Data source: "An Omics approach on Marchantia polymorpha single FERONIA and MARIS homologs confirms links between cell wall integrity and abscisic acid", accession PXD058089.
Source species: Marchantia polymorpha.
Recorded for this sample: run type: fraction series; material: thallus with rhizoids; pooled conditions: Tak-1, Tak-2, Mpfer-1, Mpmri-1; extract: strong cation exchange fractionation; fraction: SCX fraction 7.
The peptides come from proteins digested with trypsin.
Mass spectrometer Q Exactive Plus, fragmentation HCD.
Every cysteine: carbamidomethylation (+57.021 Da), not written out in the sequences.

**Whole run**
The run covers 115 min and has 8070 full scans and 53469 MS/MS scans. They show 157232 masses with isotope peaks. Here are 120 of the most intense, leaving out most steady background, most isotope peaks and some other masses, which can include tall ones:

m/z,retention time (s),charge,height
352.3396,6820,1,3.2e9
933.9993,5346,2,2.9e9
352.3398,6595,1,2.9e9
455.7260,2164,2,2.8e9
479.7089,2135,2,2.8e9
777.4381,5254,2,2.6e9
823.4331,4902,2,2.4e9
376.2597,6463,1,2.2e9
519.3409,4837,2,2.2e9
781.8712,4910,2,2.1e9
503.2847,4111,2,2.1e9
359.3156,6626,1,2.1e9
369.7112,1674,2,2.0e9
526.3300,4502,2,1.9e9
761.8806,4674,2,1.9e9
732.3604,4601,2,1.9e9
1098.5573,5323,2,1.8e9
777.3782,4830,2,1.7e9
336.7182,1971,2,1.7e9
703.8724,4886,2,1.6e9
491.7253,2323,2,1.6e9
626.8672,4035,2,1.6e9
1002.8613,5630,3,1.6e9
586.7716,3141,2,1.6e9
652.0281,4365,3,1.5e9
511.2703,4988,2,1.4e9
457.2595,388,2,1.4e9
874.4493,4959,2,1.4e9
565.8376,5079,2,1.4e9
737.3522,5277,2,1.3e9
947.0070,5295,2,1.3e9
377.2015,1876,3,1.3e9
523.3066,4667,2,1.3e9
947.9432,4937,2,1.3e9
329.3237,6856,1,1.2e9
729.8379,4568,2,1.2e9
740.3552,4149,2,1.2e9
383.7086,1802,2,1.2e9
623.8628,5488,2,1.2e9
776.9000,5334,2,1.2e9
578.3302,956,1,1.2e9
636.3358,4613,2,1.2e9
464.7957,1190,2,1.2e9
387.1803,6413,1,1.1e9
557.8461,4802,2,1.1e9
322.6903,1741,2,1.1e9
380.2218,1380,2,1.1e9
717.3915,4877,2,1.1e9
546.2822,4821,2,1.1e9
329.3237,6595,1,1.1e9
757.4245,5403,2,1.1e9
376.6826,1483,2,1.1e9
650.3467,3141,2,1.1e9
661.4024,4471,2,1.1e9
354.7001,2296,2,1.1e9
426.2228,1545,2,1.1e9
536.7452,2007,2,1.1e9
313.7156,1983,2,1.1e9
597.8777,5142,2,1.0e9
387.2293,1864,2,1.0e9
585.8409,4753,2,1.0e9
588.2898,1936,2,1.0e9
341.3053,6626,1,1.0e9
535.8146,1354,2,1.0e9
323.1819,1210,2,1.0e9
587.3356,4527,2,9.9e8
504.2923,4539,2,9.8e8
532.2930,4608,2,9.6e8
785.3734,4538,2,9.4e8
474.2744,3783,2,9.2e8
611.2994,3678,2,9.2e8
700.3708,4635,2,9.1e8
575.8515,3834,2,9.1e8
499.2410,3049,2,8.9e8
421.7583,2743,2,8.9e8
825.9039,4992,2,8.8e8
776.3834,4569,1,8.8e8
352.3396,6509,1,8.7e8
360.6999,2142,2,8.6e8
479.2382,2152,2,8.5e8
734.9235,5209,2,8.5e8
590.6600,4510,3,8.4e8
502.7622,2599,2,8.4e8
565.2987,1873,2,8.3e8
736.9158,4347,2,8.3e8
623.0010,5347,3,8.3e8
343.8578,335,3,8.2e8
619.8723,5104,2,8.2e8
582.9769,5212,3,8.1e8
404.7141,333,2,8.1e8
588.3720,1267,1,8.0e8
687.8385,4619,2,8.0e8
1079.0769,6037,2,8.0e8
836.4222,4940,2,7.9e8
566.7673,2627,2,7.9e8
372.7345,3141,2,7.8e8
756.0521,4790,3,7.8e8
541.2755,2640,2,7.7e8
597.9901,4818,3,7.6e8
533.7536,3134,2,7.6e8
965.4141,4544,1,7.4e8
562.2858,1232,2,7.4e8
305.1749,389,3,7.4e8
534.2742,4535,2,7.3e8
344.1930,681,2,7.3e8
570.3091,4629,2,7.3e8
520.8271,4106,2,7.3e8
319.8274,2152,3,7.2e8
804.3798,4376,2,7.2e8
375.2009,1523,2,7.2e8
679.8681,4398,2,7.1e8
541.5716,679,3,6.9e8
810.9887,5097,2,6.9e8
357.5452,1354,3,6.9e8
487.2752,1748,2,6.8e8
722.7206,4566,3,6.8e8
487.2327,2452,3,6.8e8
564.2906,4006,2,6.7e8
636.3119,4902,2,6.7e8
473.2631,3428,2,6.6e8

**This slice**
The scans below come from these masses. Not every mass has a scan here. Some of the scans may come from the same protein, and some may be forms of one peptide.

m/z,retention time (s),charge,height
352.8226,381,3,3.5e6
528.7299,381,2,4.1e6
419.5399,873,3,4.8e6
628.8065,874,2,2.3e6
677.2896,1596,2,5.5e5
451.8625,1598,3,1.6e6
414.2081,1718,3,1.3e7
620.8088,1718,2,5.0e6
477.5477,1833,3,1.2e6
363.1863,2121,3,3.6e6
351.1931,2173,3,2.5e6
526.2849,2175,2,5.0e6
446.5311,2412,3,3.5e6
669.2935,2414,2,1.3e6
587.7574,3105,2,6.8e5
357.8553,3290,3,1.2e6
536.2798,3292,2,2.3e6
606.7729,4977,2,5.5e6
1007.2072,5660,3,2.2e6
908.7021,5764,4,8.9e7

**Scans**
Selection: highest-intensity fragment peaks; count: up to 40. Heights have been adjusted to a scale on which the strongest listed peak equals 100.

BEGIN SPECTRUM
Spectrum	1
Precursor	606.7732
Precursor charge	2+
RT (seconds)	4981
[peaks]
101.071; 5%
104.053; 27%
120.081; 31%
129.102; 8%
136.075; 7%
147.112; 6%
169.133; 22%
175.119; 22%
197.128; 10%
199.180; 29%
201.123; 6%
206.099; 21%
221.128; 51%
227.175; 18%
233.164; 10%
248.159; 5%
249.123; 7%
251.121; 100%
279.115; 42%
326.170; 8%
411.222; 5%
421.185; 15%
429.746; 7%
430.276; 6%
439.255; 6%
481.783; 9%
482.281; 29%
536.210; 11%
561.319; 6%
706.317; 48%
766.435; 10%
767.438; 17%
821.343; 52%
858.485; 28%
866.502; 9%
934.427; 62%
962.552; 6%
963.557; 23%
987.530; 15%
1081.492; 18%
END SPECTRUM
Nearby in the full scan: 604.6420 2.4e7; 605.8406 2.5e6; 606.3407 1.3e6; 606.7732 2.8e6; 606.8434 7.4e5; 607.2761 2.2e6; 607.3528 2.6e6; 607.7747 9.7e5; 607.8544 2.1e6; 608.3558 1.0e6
Identified fragments: y1 175.12 | y3 421.19 | y4 536.21 | y6 706.32 | y7 821.34 | y8 934.43 | y9 1081.49 | b2 279.12 | a2 251.12 | immonium M 104.05 | immonium F 120.08
Peptide: MFLDGLDMDR
Estimated confidence: high, 99%
Source protein: TBC1 domain family member 15 (Mp_6g20270, A0AAF6BU42)

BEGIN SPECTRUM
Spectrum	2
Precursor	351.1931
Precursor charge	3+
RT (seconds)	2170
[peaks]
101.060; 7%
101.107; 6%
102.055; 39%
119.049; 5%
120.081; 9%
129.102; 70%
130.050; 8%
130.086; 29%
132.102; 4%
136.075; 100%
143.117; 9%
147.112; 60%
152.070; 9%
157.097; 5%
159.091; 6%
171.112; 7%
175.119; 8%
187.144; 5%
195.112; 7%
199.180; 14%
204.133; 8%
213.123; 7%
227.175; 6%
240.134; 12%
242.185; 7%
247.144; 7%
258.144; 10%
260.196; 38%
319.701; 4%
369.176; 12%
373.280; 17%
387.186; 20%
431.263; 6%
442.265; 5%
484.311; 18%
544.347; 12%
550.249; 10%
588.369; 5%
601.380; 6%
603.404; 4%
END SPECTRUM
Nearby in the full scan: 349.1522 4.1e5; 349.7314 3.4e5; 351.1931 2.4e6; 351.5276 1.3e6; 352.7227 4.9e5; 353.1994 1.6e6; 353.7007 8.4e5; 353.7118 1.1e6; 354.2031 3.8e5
Identified fragments: y1 147.11 | y2 260.20 | y3 373.28 | y3++ 187.14 | b2 258.14 | b3 387.19 | b4 550.25 | y1-H2O 129.10 | y1-NH3 130.09 | y2-H2O 242.19 | y4-H2O 484.31 | b2-H2O 240.13 | b3-H2O 369.18 | a1 101.11 | internal IL-CO 199.18 | internal IL 227.18 | immonium E 102.06 | immonium Y 136.08
Peptide: KEEYEILK
Estimated confidence: high, 99%
Source protein: TBC1 domain family member 15 (Mp_6g20270, A0AAF6BU42)

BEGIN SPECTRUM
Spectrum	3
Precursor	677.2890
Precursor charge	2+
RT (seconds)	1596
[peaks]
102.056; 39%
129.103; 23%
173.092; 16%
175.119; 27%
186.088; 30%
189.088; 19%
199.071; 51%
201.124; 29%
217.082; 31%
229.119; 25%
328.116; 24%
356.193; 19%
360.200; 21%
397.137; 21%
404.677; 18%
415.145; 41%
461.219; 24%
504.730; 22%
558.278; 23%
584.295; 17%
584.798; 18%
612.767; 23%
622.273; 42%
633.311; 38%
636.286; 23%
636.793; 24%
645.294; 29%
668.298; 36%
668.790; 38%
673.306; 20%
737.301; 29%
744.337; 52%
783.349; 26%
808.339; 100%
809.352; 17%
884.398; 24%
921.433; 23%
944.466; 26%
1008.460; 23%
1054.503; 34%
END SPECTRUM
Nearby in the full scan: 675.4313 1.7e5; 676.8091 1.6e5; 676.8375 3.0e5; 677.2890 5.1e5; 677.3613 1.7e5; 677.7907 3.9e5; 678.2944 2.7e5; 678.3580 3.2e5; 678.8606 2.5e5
Identified fragments: y1 175.12 | y4 622.27 | y5 737.30 | y6 808.34 | y6++ 404.68 | y7 921.43 | y7++ 461.22 | y8 1008.46 | y8++ 504.73 | y10++ 612.77 | b2 217.08 | y4-CH4SO 558.28 | y5-CH4SO 673.31 | b2-H2O 199.07 | b3-H2O 328.12 | b4-H2O 415.15 | a1 102.06 | a2 189.09 | p-CH4SO++ 645.29 | p-H2O++ 668.30 | p-NH3++ 668.79 | internal SI 201.12
Peptide: ESESIADHM(+15.99)YR
Estimated confidence: high, 99%
Source protein: 5'-deoxynucleotidase (Mp_6g02550, A0AAF6BMT5)

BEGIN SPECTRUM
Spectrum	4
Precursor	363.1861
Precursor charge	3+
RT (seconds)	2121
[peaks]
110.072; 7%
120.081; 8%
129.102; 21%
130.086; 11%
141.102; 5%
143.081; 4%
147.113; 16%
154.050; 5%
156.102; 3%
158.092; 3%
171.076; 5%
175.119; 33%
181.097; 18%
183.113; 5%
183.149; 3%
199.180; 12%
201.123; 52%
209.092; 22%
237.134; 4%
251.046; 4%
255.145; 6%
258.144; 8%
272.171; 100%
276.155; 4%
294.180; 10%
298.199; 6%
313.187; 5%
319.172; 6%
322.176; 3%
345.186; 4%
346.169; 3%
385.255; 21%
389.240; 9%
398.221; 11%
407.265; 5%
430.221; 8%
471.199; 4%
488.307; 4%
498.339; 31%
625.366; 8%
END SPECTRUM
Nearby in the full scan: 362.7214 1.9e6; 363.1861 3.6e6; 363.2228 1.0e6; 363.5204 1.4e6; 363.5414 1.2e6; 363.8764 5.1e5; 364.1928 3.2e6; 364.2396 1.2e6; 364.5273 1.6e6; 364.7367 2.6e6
Identified fragments: y1 147.11 | y2 276.16 | y3 389.24 | y4 488.31 | y5 625.37 | y5++ 313.19 | y7++ 430.22 | y1-H2O 129.10 | y1-NH3 130.09 | y2-H2O 258.14 | y7-CH4SO++ 398.22 | a2 201.12 | internal SM(+15.99)HV 471.20 | immonium H 110.07
Peptide: DLSM(+15.99)HVLEK
Estimated confidence: high, 99%
Source protein: TBC1 domain family member 15 (Mp_6g20270, A0AAF6BU42)

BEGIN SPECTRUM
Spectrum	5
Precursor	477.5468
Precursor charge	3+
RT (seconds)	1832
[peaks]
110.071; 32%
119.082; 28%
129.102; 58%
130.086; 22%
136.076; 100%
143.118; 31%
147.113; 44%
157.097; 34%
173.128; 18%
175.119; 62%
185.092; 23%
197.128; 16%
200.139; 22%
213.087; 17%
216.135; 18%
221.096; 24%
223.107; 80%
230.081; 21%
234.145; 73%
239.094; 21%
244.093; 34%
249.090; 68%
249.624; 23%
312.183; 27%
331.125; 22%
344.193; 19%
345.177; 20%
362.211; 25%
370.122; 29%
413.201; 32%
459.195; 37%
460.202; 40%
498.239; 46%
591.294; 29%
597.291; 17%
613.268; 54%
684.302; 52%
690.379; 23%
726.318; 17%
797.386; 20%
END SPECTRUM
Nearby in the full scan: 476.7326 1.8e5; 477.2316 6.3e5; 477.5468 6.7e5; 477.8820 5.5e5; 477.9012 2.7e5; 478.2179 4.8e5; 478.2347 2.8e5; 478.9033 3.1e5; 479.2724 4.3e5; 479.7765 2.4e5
Identified fragments: y1 175.12 | y2 312.18 | y4 498.24 | y4++ 249.62 | y5 613.27 | y6 684.30 | y7 797.39 | b2 185.09 | a2 157.10 | internal AN(+0.98)G 244.09 | immonium H 110.07 | immonium Y 136.08
Peptide: SPDNGYLAN(+0.98)GEHR
Estimated confidence: high, 99%
Source protein: Uncharacterized protein (MARPO_0012s0190, A0A2R6XJF7)

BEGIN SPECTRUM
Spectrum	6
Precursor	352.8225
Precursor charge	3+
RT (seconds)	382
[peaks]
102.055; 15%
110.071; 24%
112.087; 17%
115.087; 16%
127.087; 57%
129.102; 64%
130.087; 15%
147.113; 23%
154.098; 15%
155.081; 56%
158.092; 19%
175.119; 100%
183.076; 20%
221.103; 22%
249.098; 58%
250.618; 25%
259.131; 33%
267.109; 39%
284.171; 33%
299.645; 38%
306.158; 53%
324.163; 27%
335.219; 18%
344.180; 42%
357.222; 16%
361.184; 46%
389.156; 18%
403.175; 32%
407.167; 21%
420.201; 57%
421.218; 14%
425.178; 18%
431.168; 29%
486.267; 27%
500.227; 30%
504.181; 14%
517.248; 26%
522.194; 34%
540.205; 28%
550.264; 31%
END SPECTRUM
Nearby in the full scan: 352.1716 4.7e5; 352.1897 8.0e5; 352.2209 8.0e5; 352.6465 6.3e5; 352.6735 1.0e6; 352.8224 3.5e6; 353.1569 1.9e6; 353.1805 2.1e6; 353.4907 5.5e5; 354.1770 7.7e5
Identified fragments: y1 175.12 | y2 306.16 | y3 420.20 | y4 517.25 | y4++ 259.13 | b2 267.11 | b4 425.18 | b5 540.21 | y1-NH3 158.09 | y3-NH3 403.18 | y4-NH3 500.23 | y4-NH3++ 250.62 | b2-H2O 249.10 | b4-H2O 407.17 | b5-H2O 522.19 | a1 102.06 | immonium H 110.07 | immonium R-NH3 112.09
Peptide: EHGTDPNMR
Estimated confidence: high, 99%
Source protein: Uncharacterized protein (MARPO_0012s0190, A0A2R6XJF7)

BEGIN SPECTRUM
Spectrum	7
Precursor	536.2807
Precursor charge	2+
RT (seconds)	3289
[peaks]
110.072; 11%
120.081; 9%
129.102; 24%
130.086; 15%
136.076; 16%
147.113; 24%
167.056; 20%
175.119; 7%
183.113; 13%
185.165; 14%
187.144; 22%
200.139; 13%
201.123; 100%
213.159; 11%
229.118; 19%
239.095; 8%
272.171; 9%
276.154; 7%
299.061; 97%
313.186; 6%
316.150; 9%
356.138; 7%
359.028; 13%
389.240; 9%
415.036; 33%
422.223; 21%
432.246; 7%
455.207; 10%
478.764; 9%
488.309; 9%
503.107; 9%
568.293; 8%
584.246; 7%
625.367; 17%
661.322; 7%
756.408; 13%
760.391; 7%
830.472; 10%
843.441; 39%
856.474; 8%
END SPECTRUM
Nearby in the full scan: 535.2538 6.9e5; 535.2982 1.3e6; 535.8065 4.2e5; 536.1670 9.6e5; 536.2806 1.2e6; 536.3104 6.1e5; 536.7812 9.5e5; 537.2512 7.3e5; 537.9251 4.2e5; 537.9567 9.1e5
Relative to scan 4, the neutral mass is about 15.99 Da lighter. Recurring here: that scan's y1, y2, y3, y4, y5 and y5++. Moved by the same mass, divided by the ion's charge: scan 4's y7++ to 422.22.
Identified fragments: y1 147.11 | y2 276.15 | y3 389.24 | y4 488.31 | y5 625.37 | y5++ 313.19 | y6 756.41 | y7 843.44 | y7++ 422.22 | y8++ 478.76 | b2 229.12 | b3 316.15 | b5 584.25 | y1-H2O 129.10 | y1-NH3 130.09 | a2 201.12 | internal VL-CO 185.17 | internal VL 213.16 | internal SMH 356.14 | internal SMHV 455.21 | immonium H 110.07
Peptide: DLSMHVLEK
Estimated confidence: high, 99%
Source protein: TBC1 domain family member 15 (Mp_6g20270, A0AAF6BU42)

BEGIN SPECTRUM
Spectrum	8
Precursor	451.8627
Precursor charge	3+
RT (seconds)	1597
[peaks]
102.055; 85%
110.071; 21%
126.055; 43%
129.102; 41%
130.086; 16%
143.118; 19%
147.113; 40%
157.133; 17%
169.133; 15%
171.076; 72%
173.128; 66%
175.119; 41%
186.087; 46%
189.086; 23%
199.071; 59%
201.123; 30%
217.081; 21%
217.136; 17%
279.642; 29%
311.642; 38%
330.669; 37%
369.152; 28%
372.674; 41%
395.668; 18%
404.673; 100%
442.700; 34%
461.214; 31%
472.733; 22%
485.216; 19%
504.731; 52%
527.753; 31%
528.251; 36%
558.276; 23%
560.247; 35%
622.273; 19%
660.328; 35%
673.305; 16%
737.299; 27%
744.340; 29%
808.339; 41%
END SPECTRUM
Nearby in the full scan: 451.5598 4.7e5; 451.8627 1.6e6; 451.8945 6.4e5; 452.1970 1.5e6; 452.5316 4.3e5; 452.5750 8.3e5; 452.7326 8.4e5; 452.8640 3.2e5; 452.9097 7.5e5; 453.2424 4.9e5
Same neutral mass as scan 3, at another charge and at about the same time. Recurring here: that scan's b2, y1, y4, y5, y6, y6++, y7++ and y8++.
Identified fragments: y1 175.12 | y3 485.22 | y4 622.27 | y4++ 311.64 | y5 737.30 | y5++ 369.15 | y6 808.34 | y6++ 404.67 | y7++ 461.21 | y8++ 504.73 | b2 217.08 | y4-CH4SO 558.28 | y4-CH4SO++ 279.64 | y5-CH4SO 673.31 | y6-CH4SO 744.34 | y6-CH4SO++ 372.67 | y6-H2O++ 395.67 | y8-CH4SO++ 472.73 | y9-H2O++ 560.25 | b2-H2O 199.07 | a1 102.06 | a2 189.09 | internal SI-CO 173.13 | internal SI 201.12 | immonium H 110.07
Peptide: ESESIADHM(+15.99)YR
Estimated confidence: high, 99%
Source protein: 5'-deoxynucleotidase (Mp_6g02550, A0AAF6BMT5)

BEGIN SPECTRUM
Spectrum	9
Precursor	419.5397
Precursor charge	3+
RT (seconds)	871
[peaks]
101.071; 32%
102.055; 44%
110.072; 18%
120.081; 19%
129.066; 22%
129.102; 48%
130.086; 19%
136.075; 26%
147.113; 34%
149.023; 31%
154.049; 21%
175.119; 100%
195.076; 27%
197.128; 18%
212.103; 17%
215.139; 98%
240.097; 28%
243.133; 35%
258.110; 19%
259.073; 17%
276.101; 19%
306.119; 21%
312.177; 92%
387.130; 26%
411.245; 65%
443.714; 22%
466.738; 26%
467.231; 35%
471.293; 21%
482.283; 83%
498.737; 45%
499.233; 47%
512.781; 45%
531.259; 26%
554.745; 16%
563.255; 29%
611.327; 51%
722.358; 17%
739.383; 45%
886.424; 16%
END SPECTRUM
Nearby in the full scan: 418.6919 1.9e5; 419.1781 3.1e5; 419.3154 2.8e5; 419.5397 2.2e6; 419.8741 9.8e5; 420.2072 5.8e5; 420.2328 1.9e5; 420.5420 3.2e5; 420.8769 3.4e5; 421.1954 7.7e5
Identified fragments: y1 175.12 | y2 312.18 | y3 411.25 | y4 482.28 | y5 611.33 | y6 739.38 | y7 886.42 | y7++ 443.71 | b2 243.13 | y6-NH3 722.36 | y8-H2O++ 498.74 | y8-NH3++ 499.23 | y9-H2O++ 563.26 | a2 215.14 | internal EQ-H2O 240.10 | internal EQ 258.11 | internal QM(+15.99) 276.10 | immonium Q 101.07 | immonium E 102.06 | immonium H 110.07
Peptide: IEQM(+15.99)QEAVHR
Estimated confidence: high, 99%
Source protein: Uncharacterized protein (MARPO_0012s0190, A0A2R6XJF7)

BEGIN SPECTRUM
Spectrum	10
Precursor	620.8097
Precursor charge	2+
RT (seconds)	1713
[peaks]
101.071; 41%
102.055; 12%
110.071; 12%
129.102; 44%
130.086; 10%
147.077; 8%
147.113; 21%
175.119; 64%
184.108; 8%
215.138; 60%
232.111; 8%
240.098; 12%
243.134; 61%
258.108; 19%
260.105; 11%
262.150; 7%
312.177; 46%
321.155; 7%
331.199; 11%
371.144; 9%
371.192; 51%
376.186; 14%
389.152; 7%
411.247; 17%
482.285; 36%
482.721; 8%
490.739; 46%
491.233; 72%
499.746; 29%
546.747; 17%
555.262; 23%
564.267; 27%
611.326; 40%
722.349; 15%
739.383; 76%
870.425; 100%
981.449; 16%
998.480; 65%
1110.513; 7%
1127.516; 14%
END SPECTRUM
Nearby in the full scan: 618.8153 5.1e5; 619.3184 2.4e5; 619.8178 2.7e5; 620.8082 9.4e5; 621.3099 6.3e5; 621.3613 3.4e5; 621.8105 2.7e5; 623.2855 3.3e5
Relative to scan 9, this peptide measures about 15.99 Da lighter. Recurring here: that scan's b2, y1, y2, y3, y4, y5 and y6. Moved by the same mass: scan 9's y7 to 870.43.
Identified fragments: y1 175.12 | y2 312.18 | y3 411.25 | y4 482.29 | y5 611.33 | y6 739.38 | y7 870.43 | y8 998.48 | y8++ 499.75 | y9 1127.52 | y9++ 564.27 | b2 243.13 | b3 371.19 | y8-NH3 981.45 | y8-H2O++ 490.74 | y8-NH3++ 491.23 | y9-H2O++ 555.26 | a2 215.14 | internal QM-CO 232.11 | internal EQ-H2O 240.10 | internal EQ 258.11 | internal QM 260.11 | immonium Q 101.07 | immonium E 102.06 | immonium H 110.07
Peptide: IEQMQEAVHR
Estimated confidence: high, 99%
Source protein: Uncharacterized protein (MARPO_0012s0190, A0A2R6XJF7)

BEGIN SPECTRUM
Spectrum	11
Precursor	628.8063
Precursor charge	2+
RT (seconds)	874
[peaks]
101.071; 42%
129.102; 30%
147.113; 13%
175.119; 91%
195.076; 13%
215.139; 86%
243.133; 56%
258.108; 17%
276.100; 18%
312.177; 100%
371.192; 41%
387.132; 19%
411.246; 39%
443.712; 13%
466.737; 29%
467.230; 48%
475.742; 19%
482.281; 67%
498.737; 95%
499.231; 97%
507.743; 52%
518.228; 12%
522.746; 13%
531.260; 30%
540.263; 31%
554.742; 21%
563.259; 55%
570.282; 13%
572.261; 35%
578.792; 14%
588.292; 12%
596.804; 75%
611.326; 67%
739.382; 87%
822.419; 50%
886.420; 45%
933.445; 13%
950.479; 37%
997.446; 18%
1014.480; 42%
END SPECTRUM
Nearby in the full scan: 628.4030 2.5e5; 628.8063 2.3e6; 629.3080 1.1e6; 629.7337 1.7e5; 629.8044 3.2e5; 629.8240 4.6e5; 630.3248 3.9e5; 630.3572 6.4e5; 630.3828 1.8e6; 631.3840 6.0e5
Same neutral mass as scan 9, at another charge and at about the same time. Shared peaks include scan 9's y1, y2, y3, y4, y5, y6, y7 and y7++.
Identified fragments: y1 175.12 | y2 312.18 | y3 411.25 | y4 482.28 | y5 611.33 | y6 739.38 | y7 886.42 | y7++ 443.71 | y8 1014.48 | y8++ 507.74 | y9++ 572.26 | b2 243.13 | b3 371.19 | b4 518.23 | y7-CH4SO 822.42 | y8-CH4SO 950.48 | y8-NH3 997.45 | y8-CH4SO++ 475.74 | y8-H2O++ 498.74 | y8-NH3++ 499.23 | y9-CH4SO++ 540.26 | y9-H2O++ 563.26 | a2 215.14 | p-CH4SO++ 596.80 | internal EQ 258.11 | internal QM(+15.99) 276.10 | immonium Q 101.07
Peptide: IEQM(+15.99)QEAVHR
Estimated confidence: high, 99%
Source protein: Uncharacterized protein (MARPO_0012s0190, A0A2R6XJF7)

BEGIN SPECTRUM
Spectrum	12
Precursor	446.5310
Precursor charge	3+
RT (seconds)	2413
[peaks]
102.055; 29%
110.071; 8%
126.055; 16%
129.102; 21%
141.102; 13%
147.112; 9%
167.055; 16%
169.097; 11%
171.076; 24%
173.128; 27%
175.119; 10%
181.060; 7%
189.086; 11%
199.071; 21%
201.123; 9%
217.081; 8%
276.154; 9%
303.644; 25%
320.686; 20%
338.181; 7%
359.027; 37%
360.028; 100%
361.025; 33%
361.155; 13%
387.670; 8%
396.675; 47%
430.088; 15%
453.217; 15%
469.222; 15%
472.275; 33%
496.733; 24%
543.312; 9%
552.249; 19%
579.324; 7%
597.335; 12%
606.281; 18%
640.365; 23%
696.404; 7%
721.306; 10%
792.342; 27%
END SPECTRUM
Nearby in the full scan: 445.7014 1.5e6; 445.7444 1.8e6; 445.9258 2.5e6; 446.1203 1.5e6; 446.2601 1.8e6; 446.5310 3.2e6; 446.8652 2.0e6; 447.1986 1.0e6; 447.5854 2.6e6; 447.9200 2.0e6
Compared with scan 3, this peptide measures about 15.99 Da lighter. The peaks in common include scan 3's b2 and y1. Shifted by that mass, divided by the ion's charge: scan 3's y4 to 606.28, y5 to 721.31, y6 to 792.34, y6++ to 396.68, y7++ to 453.22.
Identified fragments: y1 175.12 | y2 338.18 | y3 469.22 | y4 606.28 | y4++ 303.64 | y5 721.31 | y5++ 361.16 | y6 792.34 | y6++ 396.68 | y7++ 453.22 | y8++ 496.73 | b2 217.08 | y6-H2O++ 387.67 | y9-H2O++ 552.25 | b2-H2O 199.07 | a1 102.06 | a2 189.09 | internal SI-CO 173.13 | internal SI 201.12 | immonium H 110.07
Peptide: ESESIADHMYR
Estimated confidence: high, 99%
Source protein: 5'-deoxynucleotidase (Mp_6g02550, A0AAF6BMT5)
Probable co-eluting peptide: GNIKPSVPAPVEK (3+, m/z 445.93): y1 147.11 | y2 276.15 | y4 472.28 | y5 543.31 | b6 597.34 | y6 640.37 | b7 696.40

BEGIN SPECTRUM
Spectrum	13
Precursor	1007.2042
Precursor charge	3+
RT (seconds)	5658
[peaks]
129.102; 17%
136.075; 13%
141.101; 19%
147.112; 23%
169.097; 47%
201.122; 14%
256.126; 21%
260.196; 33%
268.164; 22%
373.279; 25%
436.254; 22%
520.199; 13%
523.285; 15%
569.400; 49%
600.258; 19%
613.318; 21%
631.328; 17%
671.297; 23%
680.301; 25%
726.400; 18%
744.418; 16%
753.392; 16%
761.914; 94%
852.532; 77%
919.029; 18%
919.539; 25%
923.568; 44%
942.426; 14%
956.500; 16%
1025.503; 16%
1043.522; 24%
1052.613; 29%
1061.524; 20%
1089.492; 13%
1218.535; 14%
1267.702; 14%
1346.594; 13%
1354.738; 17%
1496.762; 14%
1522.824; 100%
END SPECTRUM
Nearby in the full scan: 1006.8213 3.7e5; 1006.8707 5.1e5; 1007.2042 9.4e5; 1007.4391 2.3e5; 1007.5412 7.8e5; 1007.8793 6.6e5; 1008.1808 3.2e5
Identified fragments: y1 147.11 | y2 260.20 | y3 373.28 | y5 569.40 | y7 852.53 | y8 923.57 | y9 1052.61 | y11 1267.70 | y12 1354.74 | y14 1522.82 | y14++ 761.91 | b2 201.12 | b6 631.33 | b7 744.42 | b10 1061.52 | y1-H2O 129.10 | b6-H2O 613.32 | b7-H2O 726.40 | b9-H2O 956.50 | b10-H2O 1043.52 | internal PA-CO 141.10 | internal PA 169.10 | internal SPA 256.13 | internal PAV 268.16 | internal PAPAV 436.25 | internal PAVPAS 523.29 | internal PASSQE 600.26
Peptide: SLTSLELTESPAPAVPASSQEAPWPVILK with an M+1 precursor
Estimated confidence: high, 99%
Source protein: TBC1 domain family member 15 (Mp_6g20270, A0AAF6BU42)

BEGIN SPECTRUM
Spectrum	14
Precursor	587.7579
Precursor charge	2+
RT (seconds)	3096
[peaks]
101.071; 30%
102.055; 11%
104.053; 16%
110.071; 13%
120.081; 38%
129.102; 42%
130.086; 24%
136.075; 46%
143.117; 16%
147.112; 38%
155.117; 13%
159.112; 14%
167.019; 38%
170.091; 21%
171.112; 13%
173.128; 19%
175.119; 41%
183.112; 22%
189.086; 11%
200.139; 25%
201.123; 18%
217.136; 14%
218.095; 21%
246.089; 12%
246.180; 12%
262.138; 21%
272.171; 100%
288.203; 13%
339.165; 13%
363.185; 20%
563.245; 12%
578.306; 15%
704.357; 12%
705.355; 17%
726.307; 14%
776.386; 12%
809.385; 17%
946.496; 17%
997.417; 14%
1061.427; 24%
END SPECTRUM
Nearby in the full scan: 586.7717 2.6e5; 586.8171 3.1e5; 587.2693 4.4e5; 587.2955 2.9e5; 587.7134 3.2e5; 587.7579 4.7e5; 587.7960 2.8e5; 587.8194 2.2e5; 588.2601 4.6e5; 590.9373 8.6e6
Identified fragments: y1 147.11 | y2 262.14 | y4 563.25 | y5 726.31 | y8 1061.43 | b2 201.12 | y1-H2O 129.10 | y1-NH3 130.09 | y8-CH4SO 997.42 | b2-H2O 183.11 | a2 173.13 | immonium M 104.05 | immonium Y 136.08
Peptide: ISTM(+15.99)YWDDK
Estimated confidence: high, 99%
Source protein: Uncharacterized protein (MARPO_0012s0190, A0A2R6XJF7)

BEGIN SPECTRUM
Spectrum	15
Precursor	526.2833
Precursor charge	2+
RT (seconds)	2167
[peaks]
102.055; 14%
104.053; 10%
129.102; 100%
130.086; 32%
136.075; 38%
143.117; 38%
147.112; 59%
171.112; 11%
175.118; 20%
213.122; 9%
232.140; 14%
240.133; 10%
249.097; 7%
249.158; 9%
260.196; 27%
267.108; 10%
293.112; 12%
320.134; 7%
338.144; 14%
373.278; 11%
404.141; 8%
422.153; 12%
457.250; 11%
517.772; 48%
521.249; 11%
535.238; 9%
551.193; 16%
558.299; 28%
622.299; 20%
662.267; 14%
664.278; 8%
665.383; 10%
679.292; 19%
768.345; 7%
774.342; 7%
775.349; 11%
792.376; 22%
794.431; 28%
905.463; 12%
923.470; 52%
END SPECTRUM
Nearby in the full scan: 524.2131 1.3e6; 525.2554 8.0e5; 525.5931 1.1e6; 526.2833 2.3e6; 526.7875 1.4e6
The same neutral mass as scan 2, at another charge and at about the same time. Shared peaks include that scan's y1, y2 and y3.
Identified fragments: y1 147.11 | y2 260.20 | y3 373.28 | y5 665.38 | y6 794.43 | y7 923.47 | b5 679.29 | b6 792.38 | b7 905.46 | y1-H2O 129.10 | y1-NH3 130.09 | b2-H2O 240.13 | b5-NH3 662.27 | b6-NH3 775.35 | p-NH3++ 517.77 | internal EY 293.11 | internal EEY-H2O 404.14 | internal EEY 422.15 | internal EYEI 535.24 | immonium E 102.06 | immonium Y 136.08
Peptide: KEEYEILK
Estimated confidence: fairly high, 90%
Source protein: TBC1 domain family member 15 (Mp_6g20270, A0AAF6BU42)

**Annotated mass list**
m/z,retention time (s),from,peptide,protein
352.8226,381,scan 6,EHGTDPNMR,Uncharacterized protein (A0A2R6XJF7)
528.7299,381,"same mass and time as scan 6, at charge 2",EHGTDPNMR,Uncharacterized protein (A0A2R6XJF7)
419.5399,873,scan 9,IEQM(+15.99)QEAVHR,Uncharacterized protein (A0A2R6XJF7)
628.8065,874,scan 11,IEQM(+15.99)QEAVHR,Uncharacterized protein (A0A2R6XJF7)
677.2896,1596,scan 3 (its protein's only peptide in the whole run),ESESIADHM(+15.99)YR,5'-deoxynucleotidase (A0AAF6BMT5) (rests on one peptide)
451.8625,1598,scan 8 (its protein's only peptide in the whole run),ESESIADHM(+15.99)YR,5'-deoxynucleotidase (A0AAF6BMT5) (rests on one peptide)
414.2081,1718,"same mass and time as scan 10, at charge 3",IEQMQEAVHR,Uncharacterized protein (A0A2R6XJF7)
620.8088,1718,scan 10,IEQMQEAVHR,Uncharacterized protein (A0A2R6XJF7)
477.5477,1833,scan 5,SPDNGYLAN(+0.98)GEHR,Uncharacterized protein (A0A2R6XJF7)
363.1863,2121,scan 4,DLSM(+15.99)HVLEK,TBC1 domain family member 15 (A0AAF6BU42)
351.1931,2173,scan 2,KEEYEILK,TBC1 domain family member 15 (A0AAF6BU42)
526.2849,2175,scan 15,KEEYEILK,TBC1 domain family member 15 (A0AAF6BU42)
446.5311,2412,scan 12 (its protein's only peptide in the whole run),ESESIADHMYR,5'-deoxynucleotidase (A0AAF6BMT5) (rests on one peptide)
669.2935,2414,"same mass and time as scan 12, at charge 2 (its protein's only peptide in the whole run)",ESESIADHMYR,5'-deoxynucleotidase (A0AAF6BMT5) (rests on one peptide)
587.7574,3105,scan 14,ISTM(+15.99)YWDDK,Uncharacterized protein (A0A2R6XJF7)
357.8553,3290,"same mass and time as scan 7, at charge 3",DLSMHVLEK,TBC1 domain family member 15 (A0AAF6BU42)
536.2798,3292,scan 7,DLSMHVLEK,TBC1 domain family member 15 (A0AAF6BU42)
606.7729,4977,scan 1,MFLDGLDMDR,TBC1 domain family member 15 (A0AAF6BU42)
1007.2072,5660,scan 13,SLTSLELTESPAPAVPASSQEAPWPVILK with an M+1 precursor,TBC1 domain family member 15 (A0AAF6BU42)
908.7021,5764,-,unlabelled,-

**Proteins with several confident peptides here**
- Scans 1, 2, 4, 7, 13 and 15: 4 peptides of TBC1 domain family member 15 (Mp_6g20270, A0AAF6BU42). These scans cover residues 224-252, 282-290, 311-320 and 491-498 of its 753 residues.
- Scans 5, 6, 9, 10, 11 and 14: 4 peptides of Uncharacterized protein (MARPO_0012s0190, A0A2R6XJF7). These scans cover residues 1026-1035, 1075-1087, 1451-1459 and 1754-1762 of its 1836 residues.